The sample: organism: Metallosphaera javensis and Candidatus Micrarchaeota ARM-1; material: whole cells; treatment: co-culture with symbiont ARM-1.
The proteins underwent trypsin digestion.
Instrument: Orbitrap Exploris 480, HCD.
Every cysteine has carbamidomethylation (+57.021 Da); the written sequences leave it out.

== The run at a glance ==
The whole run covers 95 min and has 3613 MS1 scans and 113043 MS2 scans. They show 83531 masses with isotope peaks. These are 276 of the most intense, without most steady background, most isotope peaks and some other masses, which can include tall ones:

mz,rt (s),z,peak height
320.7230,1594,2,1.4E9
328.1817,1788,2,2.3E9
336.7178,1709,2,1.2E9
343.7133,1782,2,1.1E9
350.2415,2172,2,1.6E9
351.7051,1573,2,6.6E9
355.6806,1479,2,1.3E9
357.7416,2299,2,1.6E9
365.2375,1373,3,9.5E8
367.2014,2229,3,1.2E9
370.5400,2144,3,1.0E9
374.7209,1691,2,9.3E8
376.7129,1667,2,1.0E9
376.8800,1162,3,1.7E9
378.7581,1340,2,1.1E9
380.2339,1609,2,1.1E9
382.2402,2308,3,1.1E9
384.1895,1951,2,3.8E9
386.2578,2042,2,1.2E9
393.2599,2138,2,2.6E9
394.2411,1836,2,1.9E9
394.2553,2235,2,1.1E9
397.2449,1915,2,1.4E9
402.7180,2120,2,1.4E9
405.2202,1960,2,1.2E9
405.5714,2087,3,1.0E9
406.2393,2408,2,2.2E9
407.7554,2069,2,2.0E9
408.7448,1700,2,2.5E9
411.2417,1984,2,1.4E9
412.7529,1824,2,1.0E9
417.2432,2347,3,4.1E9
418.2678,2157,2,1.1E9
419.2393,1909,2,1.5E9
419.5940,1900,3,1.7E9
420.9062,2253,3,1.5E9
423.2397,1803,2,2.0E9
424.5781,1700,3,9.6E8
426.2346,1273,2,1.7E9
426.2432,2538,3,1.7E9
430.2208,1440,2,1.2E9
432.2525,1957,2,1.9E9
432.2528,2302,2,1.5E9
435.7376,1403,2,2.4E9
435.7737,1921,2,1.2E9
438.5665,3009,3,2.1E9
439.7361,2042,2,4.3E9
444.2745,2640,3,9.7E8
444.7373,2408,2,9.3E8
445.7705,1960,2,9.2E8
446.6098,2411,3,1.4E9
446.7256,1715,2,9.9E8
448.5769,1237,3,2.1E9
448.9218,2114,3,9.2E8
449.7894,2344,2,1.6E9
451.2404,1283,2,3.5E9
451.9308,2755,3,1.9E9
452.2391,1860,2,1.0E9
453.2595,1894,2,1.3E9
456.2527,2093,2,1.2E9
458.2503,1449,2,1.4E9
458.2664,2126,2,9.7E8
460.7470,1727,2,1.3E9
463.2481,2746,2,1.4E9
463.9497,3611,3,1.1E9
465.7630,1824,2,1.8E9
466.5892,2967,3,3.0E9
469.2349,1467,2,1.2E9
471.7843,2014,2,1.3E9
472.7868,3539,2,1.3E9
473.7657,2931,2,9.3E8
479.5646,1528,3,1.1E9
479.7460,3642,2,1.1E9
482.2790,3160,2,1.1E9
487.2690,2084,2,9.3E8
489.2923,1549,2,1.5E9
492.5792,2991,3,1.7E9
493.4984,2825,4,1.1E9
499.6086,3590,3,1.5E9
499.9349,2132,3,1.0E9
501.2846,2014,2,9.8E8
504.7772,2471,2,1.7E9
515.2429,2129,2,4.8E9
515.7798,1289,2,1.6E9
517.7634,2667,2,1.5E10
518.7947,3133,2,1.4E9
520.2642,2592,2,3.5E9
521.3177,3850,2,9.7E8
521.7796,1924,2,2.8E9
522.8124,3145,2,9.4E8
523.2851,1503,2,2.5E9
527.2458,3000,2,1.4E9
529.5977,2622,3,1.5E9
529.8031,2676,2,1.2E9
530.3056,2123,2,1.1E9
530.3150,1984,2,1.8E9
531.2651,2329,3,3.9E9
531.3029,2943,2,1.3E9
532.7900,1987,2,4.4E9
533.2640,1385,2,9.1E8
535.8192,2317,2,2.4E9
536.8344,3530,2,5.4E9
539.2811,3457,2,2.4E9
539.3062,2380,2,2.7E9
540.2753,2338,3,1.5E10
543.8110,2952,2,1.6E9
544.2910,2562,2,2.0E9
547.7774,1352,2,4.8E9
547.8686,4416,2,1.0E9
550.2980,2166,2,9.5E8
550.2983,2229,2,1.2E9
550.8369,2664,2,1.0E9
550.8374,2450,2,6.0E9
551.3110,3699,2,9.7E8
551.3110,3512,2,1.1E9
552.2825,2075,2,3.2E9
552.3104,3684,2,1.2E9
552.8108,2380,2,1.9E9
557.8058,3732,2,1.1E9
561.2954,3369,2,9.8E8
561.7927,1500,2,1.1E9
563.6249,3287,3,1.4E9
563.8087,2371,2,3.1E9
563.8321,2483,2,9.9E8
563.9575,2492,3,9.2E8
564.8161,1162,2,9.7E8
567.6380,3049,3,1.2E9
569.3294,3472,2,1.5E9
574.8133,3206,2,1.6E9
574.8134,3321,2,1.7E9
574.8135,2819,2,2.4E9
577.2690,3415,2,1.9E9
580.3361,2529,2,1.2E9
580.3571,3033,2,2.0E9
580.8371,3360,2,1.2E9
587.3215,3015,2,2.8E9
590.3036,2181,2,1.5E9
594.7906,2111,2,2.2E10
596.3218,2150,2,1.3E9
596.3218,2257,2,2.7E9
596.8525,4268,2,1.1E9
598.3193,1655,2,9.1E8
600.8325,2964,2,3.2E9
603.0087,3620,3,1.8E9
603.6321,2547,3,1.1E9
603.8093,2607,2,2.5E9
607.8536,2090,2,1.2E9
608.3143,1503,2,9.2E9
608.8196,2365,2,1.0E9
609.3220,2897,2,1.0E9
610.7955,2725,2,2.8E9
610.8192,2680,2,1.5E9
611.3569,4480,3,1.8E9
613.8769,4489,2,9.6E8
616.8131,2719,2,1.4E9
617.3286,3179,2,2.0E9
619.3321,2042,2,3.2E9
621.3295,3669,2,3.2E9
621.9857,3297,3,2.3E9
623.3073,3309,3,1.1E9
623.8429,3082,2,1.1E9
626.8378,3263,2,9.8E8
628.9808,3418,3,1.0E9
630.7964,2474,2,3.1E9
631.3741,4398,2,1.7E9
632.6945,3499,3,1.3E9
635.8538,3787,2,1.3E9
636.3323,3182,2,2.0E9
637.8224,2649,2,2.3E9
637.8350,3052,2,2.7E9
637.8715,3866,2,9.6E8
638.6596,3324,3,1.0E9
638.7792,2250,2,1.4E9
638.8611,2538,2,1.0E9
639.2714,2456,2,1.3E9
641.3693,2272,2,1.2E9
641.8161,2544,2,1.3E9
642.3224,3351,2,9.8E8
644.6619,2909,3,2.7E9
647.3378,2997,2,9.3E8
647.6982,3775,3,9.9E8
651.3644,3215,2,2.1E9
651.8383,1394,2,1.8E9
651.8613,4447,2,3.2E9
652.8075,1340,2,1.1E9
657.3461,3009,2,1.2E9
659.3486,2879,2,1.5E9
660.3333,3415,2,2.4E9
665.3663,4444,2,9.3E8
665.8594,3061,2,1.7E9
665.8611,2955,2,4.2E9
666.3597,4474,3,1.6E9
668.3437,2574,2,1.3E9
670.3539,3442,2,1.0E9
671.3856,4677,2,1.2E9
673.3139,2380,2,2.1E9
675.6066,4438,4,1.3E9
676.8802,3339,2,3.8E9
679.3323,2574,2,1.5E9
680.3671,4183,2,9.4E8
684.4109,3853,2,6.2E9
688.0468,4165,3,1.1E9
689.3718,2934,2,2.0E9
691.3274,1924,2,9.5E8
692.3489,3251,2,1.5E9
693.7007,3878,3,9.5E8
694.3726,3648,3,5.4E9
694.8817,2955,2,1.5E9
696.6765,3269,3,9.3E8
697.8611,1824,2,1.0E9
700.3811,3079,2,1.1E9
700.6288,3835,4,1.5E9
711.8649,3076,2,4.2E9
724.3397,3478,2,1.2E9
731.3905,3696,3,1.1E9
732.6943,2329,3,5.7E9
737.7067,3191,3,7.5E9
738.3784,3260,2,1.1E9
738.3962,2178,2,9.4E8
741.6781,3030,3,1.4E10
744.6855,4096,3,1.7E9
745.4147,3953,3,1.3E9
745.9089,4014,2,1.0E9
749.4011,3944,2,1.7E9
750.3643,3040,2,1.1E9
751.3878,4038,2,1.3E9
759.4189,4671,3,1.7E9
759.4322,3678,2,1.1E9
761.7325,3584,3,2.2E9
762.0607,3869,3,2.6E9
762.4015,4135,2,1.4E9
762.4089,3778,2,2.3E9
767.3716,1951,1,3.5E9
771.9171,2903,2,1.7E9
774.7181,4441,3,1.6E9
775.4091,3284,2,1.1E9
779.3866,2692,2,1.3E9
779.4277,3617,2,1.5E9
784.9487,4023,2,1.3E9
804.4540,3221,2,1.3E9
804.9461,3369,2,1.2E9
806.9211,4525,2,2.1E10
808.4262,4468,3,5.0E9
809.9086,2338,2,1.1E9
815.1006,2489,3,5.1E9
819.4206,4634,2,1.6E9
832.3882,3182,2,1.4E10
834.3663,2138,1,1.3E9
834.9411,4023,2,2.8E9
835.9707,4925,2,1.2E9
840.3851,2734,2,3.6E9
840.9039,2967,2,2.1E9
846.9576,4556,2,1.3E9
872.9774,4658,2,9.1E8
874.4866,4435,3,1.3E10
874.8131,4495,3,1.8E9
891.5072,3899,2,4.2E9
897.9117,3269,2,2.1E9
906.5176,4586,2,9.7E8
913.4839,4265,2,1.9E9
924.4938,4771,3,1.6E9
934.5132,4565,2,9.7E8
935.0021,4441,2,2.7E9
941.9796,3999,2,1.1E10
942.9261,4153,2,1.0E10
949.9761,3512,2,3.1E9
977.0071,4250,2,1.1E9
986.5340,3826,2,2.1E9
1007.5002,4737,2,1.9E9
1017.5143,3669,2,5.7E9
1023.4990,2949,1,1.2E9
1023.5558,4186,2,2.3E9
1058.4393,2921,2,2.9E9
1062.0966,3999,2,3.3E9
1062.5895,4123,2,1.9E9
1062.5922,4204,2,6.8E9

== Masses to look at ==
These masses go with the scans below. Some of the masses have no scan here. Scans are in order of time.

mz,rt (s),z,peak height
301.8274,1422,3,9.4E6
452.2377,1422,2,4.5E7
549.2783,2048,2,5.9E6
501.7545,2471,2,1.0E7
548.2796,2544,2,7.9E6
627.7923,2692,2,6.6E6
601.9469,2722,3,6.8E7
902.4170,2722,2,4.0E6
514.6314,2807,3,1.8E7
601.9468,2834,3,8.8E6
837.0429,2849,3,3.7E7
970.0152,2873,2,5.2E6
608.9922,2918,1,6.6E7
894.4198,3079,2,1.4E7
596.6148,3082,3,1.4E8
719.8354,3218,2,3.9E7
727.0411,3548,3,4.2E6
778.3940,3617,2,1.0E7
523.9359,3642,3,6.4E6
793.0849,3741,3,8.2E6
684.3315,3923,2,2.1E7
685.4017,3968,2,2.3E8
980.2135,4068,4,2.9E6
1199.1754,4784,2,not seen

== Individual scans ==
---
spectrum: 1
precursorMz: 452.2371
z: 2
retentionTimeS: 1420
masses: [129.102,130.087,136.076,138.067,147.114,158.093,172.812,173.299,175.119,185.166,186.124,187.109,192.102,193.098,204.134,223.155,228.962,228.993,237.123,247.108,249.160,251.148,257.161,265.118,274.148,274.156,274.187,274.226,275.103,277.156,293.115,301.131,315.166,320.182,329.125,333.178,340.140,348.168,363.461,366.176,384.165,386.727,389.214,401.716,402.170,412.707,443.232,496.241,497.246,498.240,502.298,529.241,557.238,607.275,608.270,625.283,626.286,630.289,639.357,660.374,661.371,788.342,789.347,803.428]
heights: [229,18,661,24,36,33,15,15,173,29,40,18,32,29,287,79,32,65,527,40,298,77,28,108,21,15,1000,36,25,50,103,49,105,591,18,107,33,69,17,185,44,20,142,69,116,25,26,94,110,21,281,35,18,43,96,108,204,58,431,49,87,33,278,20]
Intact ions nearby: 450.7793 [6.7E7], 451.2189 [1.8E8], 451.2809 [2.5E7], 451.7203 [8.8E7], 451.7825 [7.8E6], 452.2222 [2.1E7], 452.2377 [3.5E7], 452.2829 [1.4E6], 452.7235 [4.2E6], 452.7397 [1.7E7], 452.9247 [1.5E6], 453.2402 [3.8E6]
Likeliest peptide: TYHLDVR, probability 0.99
Labelled peaks: y(2)+ 274.187 | immonium Y 136.076 | y(5)++ 320.182 | a(2)+ 237.123 | y(5)+ 639.357 | y(4)+ 502.298 | int HLD 366.176 | y(1)+ 175.119 | y(3)+ 389.214 | b(4)-H2O+ 497.246 | b(2)+ 265.118 | int HL-CO 223.155 | int HL 251.148 | y(6)++ 401.716 | b(5)+ 630.289 | int YH 301.131 | b(3)-H2O+ 384.165 | b(2)-H2O+ 247.108 | int YHLD 529.241 | y(1)-NH3+ 158.093 | y(2)-NH3+ 257.161 | precursor-H2O++ 443.232

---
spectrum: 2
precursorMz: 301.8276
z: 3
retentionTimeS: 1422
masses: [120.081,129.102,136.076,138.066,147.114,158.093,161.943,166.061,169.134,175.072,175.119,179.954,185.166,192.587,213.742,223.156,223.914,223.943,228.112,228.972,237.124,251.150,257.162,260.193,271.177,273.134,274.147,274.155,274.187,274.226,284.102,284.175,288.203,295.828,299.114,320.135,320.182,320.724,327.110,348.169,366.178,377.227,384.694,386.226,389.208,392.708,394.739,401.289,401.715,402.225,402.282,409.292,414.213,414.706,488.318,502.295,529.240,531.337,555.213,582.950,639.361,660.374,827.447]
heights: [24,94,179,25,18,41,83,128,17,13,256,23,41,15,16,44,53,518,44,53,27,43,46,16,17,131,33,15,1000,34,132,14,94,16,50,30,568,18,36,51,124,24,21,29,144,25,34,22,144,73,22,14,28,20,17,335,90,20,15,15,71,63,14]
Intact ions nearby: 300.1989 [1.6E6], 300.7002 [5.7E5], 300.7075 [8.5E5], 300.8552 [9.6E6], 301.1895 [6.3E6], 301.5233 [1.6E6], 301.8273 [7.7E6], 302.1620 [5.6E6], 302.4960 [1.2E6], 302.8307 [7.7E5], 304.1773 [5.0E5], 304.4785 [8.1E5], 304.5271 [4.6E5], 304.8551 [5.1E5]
The same neutral mass as scan 1, at another charge and at about the same time. The peaks in common include scan 1's y(1)+, y(2)+, y(3)+, y(4)+, y(5)+, y(5)++ and y(6)++.
Likeliest peptide: TYHLDVR, probability 0.99
Labelled peaks: y(2)+ 274.187 | y(5)++ 320.182 | y(4)+ 502.295 | y(1)+ 175.119 | immonium Y 136.076 | y(6)++ 401.715 | y(3)+ 389.208 | int HLD 366.178 | int YHLD 529.240 | y(5)+ 639.361 | y(2)-NH3+ 257.162 | int HL-CO 223.156 | int HL 251.150 | y(1)-NH3+ 158.093 | int YHL 414.213 | a(2)+ 237.124 | y(6)-H2O++ 392.708 | precursor-H2O+++ 295.828 | b(3)-H2O++ 192.587

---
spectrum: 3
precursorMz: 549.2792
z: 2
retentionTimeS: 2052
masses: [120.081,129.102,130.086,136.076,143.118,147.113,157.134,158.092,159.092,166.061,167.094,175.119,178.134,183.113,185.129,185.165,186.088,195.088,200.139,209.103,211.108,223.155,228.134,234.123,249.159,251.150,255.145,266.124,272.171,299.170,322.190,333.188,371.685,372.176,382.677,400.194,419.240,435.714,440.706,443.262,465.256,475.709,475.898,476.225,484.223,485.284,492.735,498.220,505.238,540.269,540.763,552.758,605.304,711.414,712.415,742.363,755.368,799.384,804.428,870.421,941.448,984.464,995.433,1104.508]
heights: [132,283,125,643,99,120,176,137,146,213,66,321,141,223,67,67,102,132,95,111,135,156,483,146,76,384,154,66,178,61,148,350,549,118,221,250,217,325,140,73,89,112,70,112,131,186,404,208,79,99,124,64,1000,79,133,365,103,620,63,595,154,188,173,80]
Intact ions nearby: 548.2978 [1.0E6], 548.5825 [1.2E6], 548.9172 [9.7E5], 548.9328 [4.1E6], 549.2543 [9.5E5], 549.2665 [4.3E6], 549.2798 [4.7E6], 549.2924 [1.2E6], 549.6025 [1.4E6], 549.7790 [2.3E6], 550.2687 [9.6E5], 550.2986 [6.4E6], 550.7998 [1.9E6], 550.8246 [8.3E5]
Likeliest peptide: LNAGHGEFPR, probability 0.99
Labelled peaks: y(5)+ 605.304 | y(7)+ 799.384 | y(8)+ 870.421 | y(6)++ 371.685 | b(2)+ 228.134 | y(9)++ 492.735 | y(6)+ 742.363 | y(8)++ 435.714 | y(1)+ 175.119 | y(7)++ 400.194 | y(3)+ 419.240 | y(9)+ 984.464 | y(2)+ 272.171 | y(2)-NH3+ 255.145 | y(1)-NH3+ 158.092 | b(2)-NH3+ 211.108 | int GH 195.088 | immonium F 120.081 | y(9)-NH3++ 484.223 | precursor-NH3++ 540.763 | b(5)-NH3+ 476.225 | int NA 186.088 | precursor-H2O++ 540.269 | a(2)+ 200.139 | int AGH 266.124 | int GH-CO 167.094 | b(3)+ 299.170

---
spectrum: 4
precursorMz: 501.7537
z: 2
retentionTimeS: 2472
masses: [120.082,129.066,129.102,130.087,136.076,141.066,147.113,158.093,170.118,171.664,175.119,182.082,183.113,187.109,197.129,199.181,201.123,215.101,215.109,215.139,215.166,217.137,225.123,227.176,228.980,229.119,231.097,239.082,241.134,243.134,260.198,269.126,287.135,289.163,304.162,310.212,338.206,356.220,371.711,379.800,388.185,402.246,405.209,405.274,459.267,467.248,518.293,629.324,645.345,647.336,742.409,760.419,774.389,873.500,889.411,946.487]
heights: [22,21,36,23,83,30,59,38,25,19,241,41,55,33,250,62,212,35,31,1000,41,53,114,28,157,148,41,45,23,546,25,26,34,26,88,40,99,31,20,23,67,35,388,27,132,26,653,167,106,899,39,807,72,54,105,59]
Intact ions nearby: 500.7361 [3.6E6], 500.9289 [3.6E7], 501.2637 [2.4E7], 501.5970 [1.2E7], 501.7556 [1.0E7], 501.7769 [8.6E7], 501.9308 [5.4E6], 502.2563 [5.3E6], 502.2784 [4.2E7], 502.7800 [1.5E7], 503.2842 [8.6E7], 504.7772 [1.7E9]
Likeliest peptide: IDEWGLGGR, probability 0.90
Labelled peaks: y(1)+ 175.119 | a(2)+ 201.123 | b(2)+ 229.119 | y(5)+ 459.267 | y(6)+ 645.345 | y(8)+ 889.411 | y(7)+ 774.389 | y(1)-NH3+ 158.093 | y(4)+ 402.246 | y(3)+ 289.163

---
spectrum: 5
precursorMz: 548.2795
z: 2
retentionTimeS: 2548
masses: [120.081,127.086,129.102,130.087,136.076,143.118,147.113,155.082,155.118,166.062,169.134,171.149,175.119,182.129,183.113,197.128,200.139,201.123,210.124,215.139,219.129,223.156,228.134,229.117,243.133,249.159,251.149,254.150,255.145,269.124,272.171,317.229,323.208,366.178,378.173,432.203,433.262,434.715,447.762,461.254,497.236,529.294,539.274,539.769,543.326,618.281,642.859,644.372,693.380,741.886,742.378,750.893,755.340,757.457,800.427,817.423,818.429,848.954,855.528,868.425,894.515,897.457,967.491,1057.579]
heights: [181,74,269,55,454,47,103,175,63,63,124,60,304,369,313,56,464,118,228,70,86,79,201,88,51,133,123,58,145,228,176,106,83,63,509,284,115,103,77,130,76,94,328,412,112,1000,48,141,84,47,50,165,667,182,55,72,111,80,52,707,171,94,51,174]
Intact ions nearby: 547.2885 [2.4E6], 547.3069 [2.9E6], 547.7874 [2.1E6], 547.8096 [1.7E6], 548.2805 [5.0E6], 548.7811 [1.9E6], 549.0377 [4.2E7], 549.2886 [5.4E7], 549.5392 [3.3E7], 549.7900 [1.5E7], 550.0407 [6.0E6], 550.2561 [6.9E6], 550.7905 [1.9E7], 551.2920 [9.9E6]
Likeliest peptide: QVLHWCPR, probability 0.99
Labelled peaks: y(4)+ 618.281 | y(6)+ 868.425 | y(5)+ 755.340 | y(5)++ 378.173 | a(2)+ 200.139 | precursor-NH3++ 539.769 | precursor-H2O++ 539.274 | y(1)+ 175.119 | y(3)+ 432.203 | b(2)-H2O+ 210.124 | b(2)+ 228.134 | y(2)+ 272.171 | y(2)-NH3+ 255.145 | b(4)-NH3+ 461.254 | int LH 251.149 | y(6)++ 434.715 | b(3)-H2O+ 323.208 | int LH-CO 223.156 | y(7)+ 967.491

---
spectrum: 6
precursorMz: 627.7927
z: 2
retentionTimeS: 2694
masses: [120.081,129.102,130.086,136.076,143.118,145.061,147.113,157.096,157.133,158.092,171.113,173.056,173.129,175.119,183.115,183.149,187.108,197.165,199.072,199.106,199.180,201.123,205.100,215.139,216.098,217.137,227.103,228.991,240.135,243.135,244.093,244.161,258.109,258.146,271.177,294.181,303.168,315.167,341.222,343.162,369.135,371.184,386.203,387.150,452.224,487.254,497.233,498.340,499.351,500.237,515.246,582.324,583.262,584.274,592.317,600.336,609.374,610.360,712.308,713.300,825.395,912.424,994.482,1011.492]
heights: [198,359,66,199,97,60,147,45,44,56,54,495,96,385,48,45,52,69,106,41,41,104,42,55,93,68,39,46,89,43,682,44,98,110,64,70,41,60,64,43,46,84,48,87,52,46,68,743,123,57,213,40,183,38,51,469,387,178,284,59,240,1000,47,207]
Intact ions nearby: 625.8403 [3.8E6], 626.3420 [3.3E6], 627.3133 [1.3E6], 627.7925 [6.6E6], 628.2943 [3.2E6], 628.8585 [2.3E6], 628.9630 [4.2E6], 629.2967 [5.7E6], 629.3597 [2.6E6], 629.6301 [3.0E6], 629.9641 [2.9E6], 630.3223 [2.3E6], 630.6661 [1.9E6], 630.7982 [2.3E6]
Likeliest peptide: DGAVSLEMNYR, probability 0.99
Labelled peaks: y(7)+ 912.424 | b(3)+ 244.093 | b(2)+ 173.056 | y(1)+ 175.119 | y(5)+ 712.308 | y(6)+ 825.395 | y(8)+ 1011.492 | immonium Y 136.076 | y(4)+ 583.262 | int AVS 258.146 | int SL 201.123 | int AV-CO 143.118 | int SL-CO 173.129 | a(3)+ 216.098 | int AVS-H2O 240.135 | a(4)+ 315.167 | a(2)+ 145.061 | y(1)-NH3+ 158.092 | int LE-CO 215.139 | int AV 171.113 | y(3)+ 452.224 | int VS 187.108 | int SL-H2O 183.115 | int LE 243.135 | b(4)+ 343.162

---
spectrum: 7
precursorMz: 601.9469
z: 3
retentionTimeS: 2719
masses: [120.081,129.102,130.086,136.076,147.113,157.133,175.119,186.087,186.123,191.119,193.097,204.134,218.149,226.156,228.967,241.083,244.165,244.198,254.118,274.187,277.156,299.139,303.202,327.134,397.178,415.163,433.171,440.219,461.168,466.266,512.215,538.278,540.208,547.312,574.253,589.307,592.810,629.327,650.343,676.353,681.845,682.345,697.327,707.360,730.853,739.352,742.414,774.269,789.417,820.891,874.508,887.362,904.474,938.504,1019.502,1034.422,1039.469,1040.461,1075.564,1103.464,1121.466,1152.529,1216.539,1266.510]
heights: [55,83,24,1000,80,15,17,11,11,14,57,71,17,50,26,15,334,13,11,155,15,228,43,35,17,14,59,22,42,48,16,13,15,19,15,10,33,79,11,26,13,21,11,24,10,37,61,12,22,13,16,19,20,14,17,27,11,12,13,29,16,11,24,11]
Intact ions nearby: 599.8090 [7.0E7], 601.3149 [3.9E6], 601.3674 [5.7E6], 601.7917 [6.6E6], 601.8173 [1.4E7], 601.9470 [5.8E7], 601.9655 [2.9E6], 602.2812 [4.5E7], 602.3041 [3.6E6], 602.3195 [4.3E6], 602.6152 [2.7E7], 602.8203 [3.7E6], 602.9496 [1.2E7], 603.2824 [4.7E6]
Likeliest peptide: YYDGETHSM(ox)LFSIPK, probability 0.99
Labelled peaks: immonium Y 136.076 | y(2)+ 244.165 | a(2)+ 299.139 | y(1)-H2O+ 129.102 | y(1)+ 147.113 | immonium F 120.081 | y(2)-H2O+ 226.156 | y(13)++ 739.352 | b(2)+ 327.134 | y(1)-NH3+ 130.086 | y(13)-CH4SO++ 707.360 | y(12)++ M+1 682.345 | y(8)-CH4SO+ 874.508 | y(8)+ 938.504 | y(9)++ 538.278 | y(9)+ 1075.564 | y(14)++ 820.891 | y(12)++ 681.845

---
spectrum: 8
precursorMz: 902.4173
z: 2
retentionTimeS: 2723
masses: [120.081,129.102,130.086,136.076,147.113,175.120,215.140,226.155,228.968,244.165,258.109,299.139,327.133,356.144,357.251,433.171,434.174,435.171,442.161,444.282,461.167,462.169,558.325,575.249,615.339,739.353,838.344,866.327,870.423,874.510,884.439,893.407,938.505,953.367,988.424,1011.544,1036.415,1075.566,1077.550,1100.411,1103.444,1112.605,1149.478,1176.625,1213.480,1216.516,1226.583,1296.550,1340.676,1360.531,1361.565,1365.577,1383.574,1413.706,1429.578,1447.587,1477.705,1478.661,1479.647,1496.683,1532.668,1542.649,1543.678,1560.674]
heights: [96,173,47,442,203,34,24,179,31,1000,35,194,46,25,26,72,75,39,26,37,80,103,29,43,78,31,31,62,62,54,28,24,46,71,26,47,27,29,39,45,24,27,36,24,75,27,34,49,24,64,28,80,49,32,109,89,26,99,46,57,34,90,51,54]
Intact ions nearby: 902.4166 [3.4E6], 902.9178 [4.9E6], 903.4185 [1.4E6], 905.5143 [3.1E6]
The same neutral mass as scan 7, in a different charge state and at about the same time. Shared peaks include scan 7's b(2)+, y(1)+, y(2)+, y(8)+, y(9)+ and y(13)++.
Likeliest peptide: YYDGETHSM(ox)LFSIPK, probability 0.99
Labelled peaks: y(2)+ 244.165 | immonium Y 136.076 | y(1)+ 147.113 | a(2)+ 299.139 | y(2)-H2O+ 226.155 | y(1)-H2O+ 129.102 | b(12)-H2O+ 1429.578 | immonium F 120.081 | b(13)-H2O+ 1542.649 | b(12)+ 1447.587 | b(10)+ 1213.480 | b(8)+ 953.367 | precursor-CH4SO++ 870.423 | b(7)+ 866.327 | b(13)+ 1560.674 | y(8)-CH4SO+ 874.510 | b(11)-CH4SO+ 1296.550 | y(1)-NH3+ 130.086 | y(8)+ 938.505 | b(2)+ 327.133 | b(9)+ 1100.411 | y(4)+ 444.282 | a(13)+ 1532.668 | y(13)-CH4SO+ 1413.706 | y(13)++ 739.353 | a(7)+ 838.344 | y(9)+ 1075.566 | y(10)-CH4SO+ 1112.605 | b(3)+ 442.161 | y(3)+ 357.251 | y(13)+ 1477.705 | precursor-H2O++ 893.407 | y(10)+ 1176.625

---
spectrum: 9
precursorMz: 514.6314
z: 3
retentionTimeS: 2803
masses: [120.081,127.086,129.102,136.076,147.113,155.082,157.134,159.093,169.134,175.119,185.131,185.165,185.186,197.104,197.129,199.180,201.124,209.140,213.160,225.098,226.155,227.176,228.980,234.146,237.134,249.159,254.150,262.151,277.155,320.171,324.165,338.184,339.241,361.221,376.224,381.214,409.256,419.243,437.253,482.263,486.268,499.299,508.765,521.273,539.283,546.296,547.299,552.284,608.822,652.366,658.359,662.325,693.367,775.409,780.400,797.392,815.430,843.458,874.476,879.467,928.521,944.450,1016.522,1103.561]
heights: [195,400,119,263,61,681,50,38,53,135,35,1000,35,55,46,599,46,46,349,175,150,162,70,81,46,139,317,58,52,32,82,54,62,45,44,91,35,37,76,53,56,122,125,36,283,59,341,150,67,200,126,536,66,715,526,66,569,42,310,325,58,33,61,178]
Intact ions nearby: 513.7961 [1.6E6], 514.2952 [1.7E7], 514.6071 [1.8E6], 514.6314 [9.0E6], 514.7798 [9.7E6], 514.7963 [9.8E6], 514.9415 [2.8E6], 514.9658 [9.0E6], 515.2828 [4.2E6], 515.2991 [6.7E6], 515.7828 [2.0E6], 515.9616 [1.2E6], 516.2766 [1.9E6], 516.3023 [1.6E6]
Likeliest peptide: LIVLSHVSFNTGVR, probability 0.99
Labelled peaks: a(2)+ 199.180 | y(7)+ 780.400 | b(10)-NH3++ 547.299 | y(8)+ 879.467 | immonium F 120.081 | y(10)+ 1103.561 | b(2)+ 227.176 | y(10)++ 552.284 | y(1)+ 175.119 | y(12)++ 658.359 | y(9)++ 508.765 | int SHV 324.165 | int VLSH 437.253 | y(11)++ 608.822 | y(6)+ 693.367 | y(9)+ 1016.522 | y(5)+ 546.296 | y(6)-H2O++ 338.184

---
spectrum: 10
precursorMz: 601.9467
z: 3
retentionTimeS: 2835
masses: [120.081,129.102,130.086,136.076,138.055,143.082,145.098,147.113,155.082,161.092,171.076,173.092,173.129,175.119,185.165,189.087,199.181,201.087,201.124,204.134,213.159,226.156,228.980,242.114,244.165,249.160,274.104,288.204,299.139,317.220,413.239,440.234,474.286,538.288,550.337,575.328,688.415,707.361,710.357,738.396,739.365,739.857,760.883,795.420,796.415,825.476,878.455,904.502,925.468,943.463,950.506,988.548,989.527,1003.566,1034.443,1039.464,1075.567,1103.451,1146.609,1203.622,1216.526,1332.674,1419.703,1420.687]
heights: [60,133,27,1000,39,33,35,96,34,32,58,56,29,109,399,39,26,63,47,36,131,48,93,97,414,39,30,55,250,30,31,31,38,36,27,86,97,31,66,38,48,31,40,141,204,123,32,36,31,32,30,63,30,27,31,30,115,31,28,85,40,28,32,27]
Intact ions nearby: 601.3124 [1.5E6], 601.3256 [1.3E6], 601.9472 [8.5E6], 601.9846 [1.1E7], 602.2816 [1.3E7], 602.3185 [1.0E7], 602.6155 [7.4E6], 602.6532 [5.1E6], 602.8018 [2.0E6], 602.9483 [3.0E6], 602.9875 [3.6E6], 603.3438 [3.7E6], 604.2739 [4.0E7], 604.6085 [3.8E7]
The same precursor as scan 7, but 2 min later. Shared peaks include scan 7's y(1)+, y(2)+, y(9)+, y(9)++ and y(13)++.
Likeliest peptide: YYDGETHSM(ox)LFSIPK, probability 0.90
Labelled peaks: immonium Y 136.076 | y(2)+ 244.165 | a(2)+ 299.139 | y(1)-H2O+ 129.102 | y(9)+ 1075.567 | y(1)+ 147.113 | immonium F 120.081 | y(2)-H2O+ 226.156 | y(13)++ 739.365 | y(9)++ 538.288 | y(13)-CH4SO++ 707.361 | y(1)-NH3+ 130.086
Likely co-fragmented peptide: VIATSEGASYHLTWLR, charge 3, m/z 601.98; its peaks: y(1)+ 175.119 | b(2)+ 213.159 | y(2)+ 288.204 | y(3)+ 474.286 | y(5)+ 688.415 | y(6)+ 825.476 | y(7)+ 988.548 | y(9)+ 1146.609 | y(11)+ 1332.674 | y(12)+ 1419.703

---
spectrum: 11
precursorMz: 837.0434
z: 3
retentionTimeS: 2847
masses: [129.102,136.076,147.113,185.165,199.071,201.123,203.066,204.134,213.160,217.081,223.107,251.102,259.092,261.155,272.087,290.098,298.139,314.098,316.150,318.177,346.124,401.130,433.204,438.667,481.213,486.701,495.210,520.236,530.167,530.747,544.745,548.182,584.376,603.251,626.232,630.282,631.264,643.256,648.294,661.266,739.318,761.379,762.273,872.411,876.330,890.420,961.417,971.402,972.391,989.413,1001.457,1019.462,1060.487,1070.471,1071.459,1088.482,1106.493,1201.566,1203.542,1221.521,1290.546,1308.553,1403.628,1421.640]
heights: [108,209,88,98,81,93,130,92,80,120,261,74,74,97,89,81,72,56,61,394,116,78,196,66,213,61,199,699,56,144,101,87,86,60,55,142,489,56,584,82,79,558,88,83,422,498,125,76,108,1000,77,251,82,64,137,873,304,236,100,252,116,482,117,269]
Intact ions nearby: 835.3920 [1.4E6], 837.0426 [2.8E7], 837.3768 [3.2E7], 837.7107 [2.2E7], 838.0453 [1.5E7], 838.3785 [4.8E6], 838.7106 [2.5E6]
Likeliest peptide: no confident match

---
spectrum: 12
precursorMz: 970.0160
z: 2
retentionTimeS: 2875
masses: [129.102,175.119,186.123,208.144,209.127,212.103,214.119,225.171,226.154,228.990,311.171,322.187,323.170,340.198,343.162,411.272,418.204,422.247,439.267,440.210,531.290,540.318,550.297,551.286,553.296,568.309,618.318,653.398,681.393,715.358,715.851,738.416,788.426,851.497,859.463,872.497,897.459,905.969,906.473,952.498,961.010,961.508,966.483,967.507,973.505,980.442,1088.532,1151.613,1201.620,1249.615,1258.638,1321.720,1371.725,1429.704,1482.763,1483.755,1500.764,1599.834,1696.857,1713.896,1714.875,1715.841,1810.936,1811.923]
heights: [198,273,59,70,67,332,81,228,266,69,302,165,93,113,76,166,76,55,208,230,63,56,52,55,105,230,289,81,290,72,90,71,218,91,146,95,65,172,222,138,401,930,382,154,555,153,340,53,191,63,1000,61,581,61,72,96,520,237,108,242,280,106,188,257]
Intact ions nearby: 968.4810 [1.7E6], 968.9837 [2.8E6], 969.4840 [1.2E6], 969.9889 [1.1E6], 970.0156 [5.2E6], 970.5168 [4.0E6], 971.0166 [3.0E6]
Likeliest peptide: KPNVDLNLDAAGIELNDK, probability 0.75 or something else, probability 0.25
Labelled peaks: precursor-NH3++ 961.508 | y(14)+ 1500.764 | precursor-H2O++ 961.010 | int PNV 311.171 | y(5)+ 618.318 | b(2)+ 226.154 | y(16)+ 1713.896 | y(15)+ 1599.834 | y(17)++ M+1 906.473 | y(7)+ 788.426 | b(4)+ 439.267 | y(1)-H2O+ 129.102 | y(17)+ 1810.936 | y(17)++ 905.969 | a(4)+ 411.272 | b(3)-H2O+ 322.187 | y(8)+ 859.463 | b(3)+ 340.198 | y(16)-NH3+ 1696.857 | y(14)-NH3+ 1483.755 | b(3)-NH3+ 323.170 | int DLN 343.162 | y(14)-H2O+ 1482.763 | b(2)-H2O+ 208.144 | b(2)-NH3+ 209.127 | y(17)-NH3++ 897.459 | b(13)+ 1321.720 | b(4)-NH3+ 422.247 | b(11)+ 1151.613

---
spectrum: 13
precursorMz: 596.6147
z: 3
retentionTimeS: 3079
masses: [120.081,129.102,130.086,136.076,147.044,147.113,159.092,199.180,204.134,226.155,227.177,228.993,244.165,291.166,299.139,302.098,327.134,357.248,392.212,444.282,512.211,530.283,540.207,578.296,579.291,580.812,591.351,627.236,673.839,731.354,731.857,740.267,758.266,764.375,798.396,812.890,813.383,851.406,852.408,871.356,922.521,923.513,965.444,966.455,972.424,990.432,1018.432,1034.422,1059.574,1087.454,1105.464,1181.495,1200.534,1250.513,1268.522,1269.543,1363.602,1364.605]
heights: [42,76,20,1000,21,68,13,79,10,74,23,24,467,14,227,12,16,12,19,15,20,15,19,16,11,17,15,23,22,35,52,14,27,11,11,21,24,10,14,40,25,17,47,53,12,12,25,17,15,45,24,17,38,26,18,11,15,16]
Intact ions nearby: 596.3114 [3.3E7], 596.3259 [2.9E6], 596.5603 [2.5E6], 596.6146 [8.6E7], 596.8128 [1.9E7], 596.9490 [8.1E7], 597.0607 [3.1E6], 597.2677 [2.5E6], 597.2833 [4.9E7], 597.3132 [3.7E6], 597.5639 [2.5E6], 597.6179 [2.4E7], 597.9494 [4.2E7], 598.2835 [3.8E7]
Relative to scan 10, this peptide measures about 16.00 Da lighter. Shared peaks include scan 10's y(1)+ and y(2)+. Moved by the same mass, divided by the ion's charge: scan 10's y(9)+ to 1059.574, y(9)++ to 530.283, y(13)++ to 731.354.
Likeliest peptide: YYDGETHSMLFSIPK, probability 0.99
Labelled peaks: immonium Y 136.076 | y(2)+ 244.165 | a(2)+ 299.139 | y(1)-H2O+ 129.102 | y(2)-H2O+ 226.155 | y(1)+ 147.113 | y(13)++ M+1 731.857 | immonium F 120.081 | y(13)++ 731.354 | y(12)++ 673.839 | y(14)++ 812.890 | y(1)-NH3+ 130.086 | y(10)++ 580.812 | b(2)+ 327.134 | y(4)+ 444.282 | y(9)+ 1059.574 | y(9)++ 530.283 | y(5)+ 591.351 | int DGE 302.098 | y(3)+ 357.248

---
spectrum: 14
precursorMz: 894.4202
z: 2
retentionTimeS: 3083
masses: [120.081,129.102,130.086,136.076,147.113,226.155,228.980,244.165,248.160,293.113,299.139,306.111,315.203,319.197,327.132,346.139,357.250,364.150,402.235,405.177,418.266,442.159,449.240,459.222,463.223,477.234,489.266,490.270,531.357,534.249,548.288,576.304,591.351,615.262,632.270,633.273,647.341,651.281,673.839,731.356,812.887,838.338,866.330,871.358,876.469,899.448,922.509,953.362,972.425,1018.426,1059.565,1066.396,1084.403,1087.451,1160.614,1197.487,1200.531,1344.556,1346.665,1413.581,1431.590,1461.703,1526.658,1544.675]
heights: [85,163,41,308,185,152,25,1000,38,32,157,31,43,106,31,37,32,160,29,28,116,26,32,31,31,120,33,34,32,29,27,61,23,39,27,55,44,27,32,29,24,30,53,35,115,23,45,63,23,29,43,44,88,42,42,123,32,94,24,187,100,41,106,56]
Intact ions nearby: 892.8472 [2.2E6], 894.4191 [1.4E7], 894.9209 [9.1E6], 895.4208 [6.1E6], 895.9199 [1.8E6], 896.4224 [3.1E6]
Same neutral mass as scan 13, at another charge and at about the same time. Recurring here: scan 13's y(1)+, y(2)+, y(3)+, y(5)+, y(9)+, y(12)++, y(13)++ and y(14)++.
Likeliest peptide: YYDGETHSMLFSIPK, probability 0.99
Labelled peaks: y(2)+ 244.165 | immonium Y 136.076 | b(12)-H2O+ 1413.581 | y(1)+ 147.113 | y(1)-H2O+ 129.102 | a(2)+ 299.139 | y(2)-H2O+ 226.155 | b(10)+ 1197.487 | b(13)-H2O+ 1526.658 | b(12)+ 1431.590 | b(11)+ 1344.556 | b(9)+ 1084.403 | immonium F 120.081 | b(8)+ 953.362 | b(13)+ 1544.675 | b(7)+ 866.330 | y(8)+ 922.509 | b(9)-H2O+ 1066.396 | y(9)+ 1059.565 | y(10)+ 1160.614 | y(1)-NH3+ 130.086 | y(13)+ 1461.703 | y(3)+ 357.250 | y(12)++ 673.839 | b(2)+ 327.132 | a(7)+ 838.338 | y(13)++ 731.356 | b(3)+ 442.159 | y(14)++ 812.887 | y(12)+ 1346.665 | y(5)+ 591.351

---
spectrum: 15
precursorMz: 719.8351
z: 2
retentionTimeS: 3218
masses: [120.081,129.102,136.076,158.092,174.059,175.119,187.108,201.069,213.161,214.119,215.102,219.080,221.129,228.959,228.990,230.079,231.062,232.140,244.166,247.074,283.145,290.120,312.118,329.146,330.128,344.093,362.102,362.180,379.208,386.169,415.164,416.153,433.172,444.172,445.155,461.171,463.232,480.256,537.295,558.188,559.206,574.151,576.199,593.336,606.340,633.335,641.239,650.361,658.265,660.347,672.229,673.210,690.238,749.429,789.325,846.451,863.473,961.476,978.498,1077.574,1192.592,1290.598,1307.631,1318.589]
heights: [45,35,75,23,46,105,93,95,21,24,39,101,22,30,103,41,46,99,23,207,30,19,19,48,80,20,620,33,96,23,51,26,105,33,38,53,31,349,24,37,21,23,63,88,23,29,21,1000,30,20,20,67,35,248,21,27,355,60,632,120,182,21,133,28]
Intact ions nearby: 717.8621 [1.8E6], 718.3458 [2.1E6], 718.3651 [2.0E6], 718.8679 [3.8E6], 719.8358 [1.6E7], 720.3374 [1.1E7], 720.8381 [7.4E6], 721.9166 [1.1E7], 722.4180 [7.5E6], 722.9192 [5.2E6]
Likeliest peptide: MDDVDNVGITFGR, probability 0.99
Labelled peaks: y(6)+ 650.361 | y(9)+ 978.498 | b(3)+ 362.102 | y(8)+ 863.473 | y(4)+ 480.256 | y(7)+ 749.429 | b(2)+ 247.074 | y(11)+ 1192.592 | y(12)+ 1307.631 | y(10)+ 1077.574 | y(1)+ 175.119 | a(4)+ 433.172 | a(2)+ 219.080 | y(2)+ 232.140 | y(3)+ 379.208 | int DV-CO 187.108 | y(5)+ 593.336 | int DDV 330.128 | b(6)-NH3+ 673.210 | b(5)+ 576.199 | y(9)-NH3+ 961.476 | b(4)+ 461.171 | int VDN 329.146 | int DD 231.062 | immonium F 120.081 | int DN 230.079 | int DV 215.102 | int DDVD 445.155 | b(5)-H2O+ 558.188 | b(6)+ 690.238 | int DVDN 444.172 | y(3)-NH3+ 362.180 | y(4)-NH3+ 463.232 | y(6)-NH3+ 633.335 | y(8)-NH3+ 846.451 | int NV 214.119 | int DNVG 386.169 | y(1)-NH3+ 158.092 | y(12)-NH3+ 1290.598 | b(6)-H2O+ 672.229 | b(3)-H2O+ 344.093

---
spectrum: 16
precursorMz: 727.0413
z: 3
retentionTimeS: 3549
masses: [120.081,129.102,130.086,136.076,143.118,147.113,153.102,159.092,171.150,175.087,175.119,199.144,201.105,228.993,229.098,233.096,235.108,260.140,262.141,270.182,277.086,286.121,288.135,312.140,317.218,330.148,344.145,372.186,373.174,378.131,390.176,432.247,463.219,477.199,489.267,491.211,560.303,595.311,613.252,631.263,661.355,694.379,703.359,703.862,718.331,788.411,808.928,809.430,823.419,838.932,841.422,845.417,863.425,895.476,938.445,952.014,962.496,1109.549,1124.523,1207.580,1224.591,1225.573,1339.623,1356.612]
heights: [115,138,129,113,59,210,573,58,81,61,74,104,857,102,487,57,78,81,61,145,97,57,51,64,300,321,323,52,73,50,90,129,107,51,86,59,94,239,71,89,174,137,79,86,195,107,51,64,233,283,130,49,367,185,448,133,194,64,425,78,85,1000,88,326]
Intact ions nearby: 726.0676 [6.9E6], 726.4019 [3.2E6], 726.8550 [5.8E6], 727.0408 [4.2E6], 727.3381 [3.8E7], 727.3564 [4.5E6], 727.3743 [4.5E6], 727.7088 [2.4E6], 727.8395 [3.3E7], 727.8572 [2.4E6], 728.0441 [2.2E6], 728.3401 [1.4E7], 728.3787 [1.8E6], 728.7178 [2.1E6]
Likeliest peptide: no peptide assigned

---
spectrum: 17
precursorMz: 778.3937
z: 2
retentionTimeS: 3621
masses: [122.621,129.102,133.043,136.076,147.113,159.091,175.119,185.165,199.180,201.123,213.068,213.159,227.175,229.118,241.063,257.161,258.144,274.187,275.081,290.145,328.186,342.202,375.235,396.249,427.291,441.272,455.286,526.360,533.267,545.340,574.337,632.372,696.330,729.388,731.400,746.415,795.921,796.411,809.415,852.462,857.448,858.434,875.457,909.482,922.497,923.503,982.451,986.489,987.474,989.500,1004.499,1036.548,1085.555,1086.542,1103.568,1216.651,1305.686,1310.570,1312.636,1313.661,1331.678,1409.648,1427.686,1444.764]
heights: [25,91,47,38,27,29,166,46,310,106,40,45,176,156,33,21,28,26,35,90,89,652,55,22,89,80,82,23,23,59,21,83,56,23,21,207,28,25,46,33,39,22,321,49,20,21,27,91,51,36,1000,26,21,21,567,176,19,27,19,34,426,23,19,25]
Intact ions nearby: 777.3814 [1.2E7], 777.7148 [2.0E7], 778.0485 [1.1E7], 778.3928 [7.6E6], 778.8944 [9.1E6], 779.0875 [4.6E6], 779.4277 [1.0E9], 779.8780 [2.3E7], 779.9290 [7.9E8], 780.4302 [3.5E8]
Likeliest peptide: KDFEYALDWLQK, probability 0.90
Labelled peaks: y(1)-H2O+ 129.102 | b(11)-H2O++ 696.330 | immonium Y 136.076 | immonium W 159.091 | y(2)-NH3+ 258.144 | b(8)+ 982.451 | y(1)+ 147.113 | y(8)+ 1036.548 | y(4)+ 574.337 | y(2)-H2O+ 257.161 | y(11)+ 1427.686

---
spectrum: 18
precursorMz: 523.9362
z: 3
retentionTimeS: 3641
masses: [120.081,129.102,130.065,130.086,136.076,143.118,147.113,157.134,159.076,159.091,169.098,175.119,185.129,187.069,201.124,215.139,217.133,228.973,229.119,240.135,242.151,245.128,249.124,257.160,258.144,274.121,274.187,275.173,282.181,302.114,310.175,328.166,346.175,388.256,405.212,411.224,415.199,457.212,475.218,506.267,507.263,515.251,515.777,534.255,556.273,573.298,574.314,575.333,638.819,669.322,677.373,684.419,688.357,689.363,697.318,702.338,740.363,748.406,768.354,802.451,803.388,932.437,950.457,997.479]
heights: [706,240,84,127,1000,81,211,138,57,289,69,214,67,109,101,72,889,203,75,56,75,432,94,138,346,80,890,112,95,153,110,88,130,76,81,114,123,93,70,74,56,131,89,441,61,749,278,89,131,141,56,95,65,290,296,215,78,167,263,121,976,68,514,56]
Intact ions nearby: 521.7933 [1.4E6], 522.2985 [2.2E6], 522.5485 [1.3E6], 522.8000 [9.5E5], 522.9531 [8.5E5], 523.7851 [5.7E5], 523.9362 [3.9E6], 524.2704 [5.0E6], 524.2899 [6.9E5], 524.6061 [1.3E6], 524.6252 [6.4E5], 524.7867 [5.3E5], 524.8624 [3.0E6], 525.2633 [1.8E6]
Likeliest peptide: no peptide assigned

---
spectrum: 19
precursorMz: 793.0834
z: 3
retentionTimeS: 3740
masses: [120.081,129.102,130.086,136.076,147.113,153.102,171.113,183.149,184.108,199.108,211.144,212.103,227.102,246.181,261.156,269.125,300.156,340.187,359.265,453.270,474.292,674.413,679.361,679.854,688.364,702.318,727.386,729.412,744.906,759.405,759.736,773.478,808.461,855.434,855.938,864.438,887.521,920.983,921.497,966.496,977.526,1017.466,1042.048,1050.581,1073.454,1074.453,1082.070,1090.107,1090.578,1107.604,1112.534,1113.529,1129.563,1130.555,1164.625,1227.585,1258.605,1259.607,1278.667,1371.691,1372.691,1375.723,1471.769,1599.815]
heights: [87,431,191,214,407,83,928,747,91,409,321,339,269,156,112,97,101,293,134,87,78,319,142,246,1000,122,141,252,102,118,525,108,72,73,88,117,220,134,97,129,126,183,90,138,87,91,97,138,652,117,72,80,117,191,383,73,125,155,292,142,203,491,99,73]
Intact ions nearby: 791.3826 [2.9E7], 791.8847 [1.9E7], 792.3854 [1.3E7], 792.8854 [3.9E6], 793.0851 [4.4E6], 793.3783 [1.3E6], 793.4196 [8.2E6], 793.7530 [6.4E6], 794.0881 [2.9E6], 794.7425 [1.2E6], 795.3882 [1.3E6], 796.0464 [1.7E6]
Likeliest peptide: TPPELIQQVIEYGK(me)QGYSANK, probability 0.35 or something else, probability 0.65
Labelled peaks: a(2)+ 171.113 | y(1)-H2O+ 129.102 | b(2)+ 199.108 | y(1)+ 147.113 | int PEL 340.187 | immonium Y 136.076 | y(12)+ M+1 1372.691 | y(1)-NH3+ 130.086 | y(11)+ M+1 1259.607 | y(12)+ 1371.691 | y(9)+ 966.496 | y(11)+ 1258.605 | y(20)+++ 759.405 | y(10)+ 1129.563 | y(2)+ 261.156 | y(15)-NH3++ M+1 855.938 | int PELI 453.270 | y(10)-NH3+ M+1 1113.529 | y(15)-NH3++ 855.434 | y(10)-NH3+ 1112.534

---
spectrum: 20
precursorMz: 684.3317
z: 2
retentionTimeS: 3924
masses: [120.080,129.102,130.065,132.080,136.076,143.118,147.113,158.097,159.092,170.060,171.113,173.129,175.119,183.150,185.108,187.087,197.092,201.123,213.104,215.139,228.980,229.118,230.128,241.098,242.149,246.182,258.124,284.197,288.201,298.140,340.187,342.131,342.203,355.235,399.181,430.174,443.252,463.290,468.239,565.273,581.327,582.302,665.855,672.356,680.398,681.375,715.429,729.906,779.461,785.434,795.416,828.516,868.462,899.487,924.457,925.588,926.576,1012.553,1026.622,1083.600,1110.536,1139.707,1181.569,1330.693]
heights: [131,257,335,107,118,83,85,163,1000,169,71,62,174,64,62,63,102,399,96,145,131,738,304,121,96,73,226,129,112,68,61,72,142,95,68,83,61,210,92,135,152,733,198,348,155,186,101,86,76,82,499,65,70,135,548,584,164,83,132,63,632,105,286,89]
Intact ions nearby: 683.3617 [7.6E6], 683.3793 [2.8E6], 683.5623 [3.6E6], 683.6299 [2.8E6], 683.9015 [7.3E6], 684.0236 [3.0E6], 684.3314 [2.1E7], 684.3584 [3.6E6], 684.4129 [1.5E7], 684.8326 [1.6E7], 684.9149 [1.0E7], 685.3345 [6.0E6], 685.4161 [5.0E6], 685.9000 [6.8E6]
Likeliest peptide: unknown

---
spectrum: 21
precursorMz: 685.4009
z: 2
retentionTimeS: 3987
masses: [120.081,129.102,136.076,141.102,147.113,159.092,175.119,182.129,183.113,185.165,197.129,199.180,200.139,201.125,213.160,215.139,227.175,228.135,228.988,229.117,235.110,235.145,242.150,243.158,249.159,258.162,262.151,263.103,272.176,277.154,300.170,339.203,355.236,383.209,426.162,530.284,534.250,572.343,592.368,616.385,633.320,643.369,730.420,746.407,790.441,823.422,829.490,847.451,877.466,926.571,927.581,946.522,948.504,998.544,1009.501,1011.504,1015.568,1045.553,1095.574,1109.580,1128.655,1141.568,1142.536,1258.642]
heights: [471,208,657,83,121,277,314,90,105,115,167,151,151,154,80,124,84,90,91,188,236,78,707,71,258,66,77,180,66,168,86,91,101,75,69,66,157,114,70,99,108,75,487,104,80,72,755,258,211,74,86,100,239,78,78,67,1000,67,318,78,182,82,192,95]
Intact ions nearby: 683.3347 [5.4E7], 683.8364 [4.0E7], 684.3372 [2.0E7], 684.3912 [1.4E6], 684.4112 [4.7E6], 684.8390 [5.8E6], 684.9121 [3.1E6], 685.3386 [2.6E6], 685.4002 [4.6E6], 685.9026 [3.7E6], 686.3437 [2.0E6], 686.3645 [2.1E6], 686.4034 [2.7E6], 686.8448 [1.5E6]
Likeliest peptide: no confident match

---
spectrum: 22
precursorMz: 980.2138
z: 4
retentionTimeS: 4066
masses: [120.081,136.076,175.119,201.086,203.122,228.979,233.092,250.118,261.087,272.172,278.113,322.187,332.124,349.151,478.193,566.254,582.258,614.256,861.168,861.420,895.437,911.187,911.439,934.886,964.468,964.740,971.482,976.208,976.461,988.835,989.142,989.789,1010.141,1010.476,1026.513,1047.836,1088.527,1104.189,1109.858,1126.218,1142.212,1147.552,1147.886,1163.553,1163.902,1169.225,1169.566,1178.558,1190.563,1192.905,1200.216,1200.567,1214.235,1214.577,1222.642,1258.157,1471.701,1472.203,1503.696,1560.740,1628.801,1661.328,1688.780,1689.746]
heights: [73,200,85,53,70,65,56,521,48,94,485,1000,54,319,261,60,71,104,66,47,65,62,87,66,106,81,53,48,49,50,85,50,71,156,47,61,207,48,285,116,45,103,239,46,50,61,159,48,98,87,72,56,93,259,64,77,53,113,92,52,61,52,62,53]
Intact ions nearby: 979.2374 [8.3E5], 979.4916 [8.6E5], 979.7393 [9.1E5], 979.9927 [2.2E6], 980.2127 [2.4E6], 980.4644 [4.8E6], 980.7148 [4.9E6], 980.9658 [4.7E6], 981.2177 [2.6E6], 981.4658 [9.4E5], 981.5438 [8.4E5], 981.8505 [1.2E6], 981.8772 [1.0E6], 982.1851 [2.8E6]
Likeliest peptide: no confident match

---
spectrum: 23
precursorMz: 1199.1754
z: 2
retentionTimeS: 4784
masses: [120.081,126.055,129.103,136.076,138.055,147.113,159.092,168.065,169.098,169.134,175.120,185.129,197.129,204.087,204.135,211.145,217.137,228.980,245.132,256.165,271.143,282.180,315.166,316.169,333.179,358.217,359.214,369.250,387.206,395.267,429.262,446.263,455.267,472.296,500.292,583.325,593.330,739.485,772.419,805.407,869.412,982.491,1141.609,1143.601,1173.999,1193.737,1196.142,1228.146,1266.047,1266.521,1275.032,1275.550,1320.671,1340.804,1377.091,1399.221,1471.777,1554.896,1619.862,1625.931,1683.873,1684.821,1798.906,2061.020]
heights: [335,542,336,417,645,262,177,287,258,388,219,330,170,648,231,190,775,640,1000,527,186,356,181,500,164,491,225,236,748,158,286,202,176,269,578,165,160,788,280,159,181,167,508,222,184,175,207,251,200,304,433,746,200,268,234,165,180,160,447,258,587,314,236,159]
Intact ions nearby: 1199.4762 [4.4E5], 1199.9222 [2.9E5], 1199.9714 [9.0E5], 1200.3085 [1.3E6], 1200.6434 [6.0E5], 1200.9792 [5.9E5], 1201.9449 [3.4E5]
Likeliest peptide: LETVTEVADVFNNLIPVIGVVR, probability 0.90
Labelled peaks: y(7)+ 739.485 | immonium F 120.081 | b(7)+ 772.419 | y(12)+ 1340.804 | y(15)+ 1625.931 | y(1)+ 175.120 | y(11)+ 1193.737 | y(14)+ 1554.896

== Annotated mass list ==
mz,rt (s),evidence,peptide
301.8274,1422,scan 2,TYHLDVR
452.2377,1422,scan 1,TYHLDVR
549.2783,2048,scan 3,LNAGHGEFPR
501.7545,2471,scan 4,IDEWGLGGR
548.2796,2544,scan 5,QVLHWCPR
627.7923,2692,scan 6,DGAVSLEMNYR
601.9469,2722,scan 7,YYDGETHSM(ox)LFSIPK
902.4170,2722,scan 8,YYDGETHSM(ox)LFSIPK
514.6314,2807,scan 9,LIVLSHVSFNTGVR
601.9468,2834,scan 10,YYDGETHSM(ox)LFSIPK
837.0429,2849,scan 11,unknown
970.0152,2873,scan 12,KPNVDLNLDAAGIELNDK (uncertain)
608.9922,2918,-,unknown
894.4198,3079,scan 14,YYDGETHSMLFSIPK
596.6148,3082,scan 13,YYDGETHSMLFSIPK
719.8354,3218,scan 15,MDDVDNVGITFGR
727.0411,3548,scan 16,unknown
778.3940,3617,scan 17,KDFEYALDWLQK
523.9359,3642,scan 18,unknown
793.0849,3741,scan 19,TPPELIQQVIEYGK(me)QGYSANK (only a guess)
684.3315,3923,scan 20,unknown
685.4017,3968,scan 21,unknown
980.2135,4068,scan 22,unknown
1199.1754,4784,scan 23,LETVTEVADVFNNLIPVIGVVR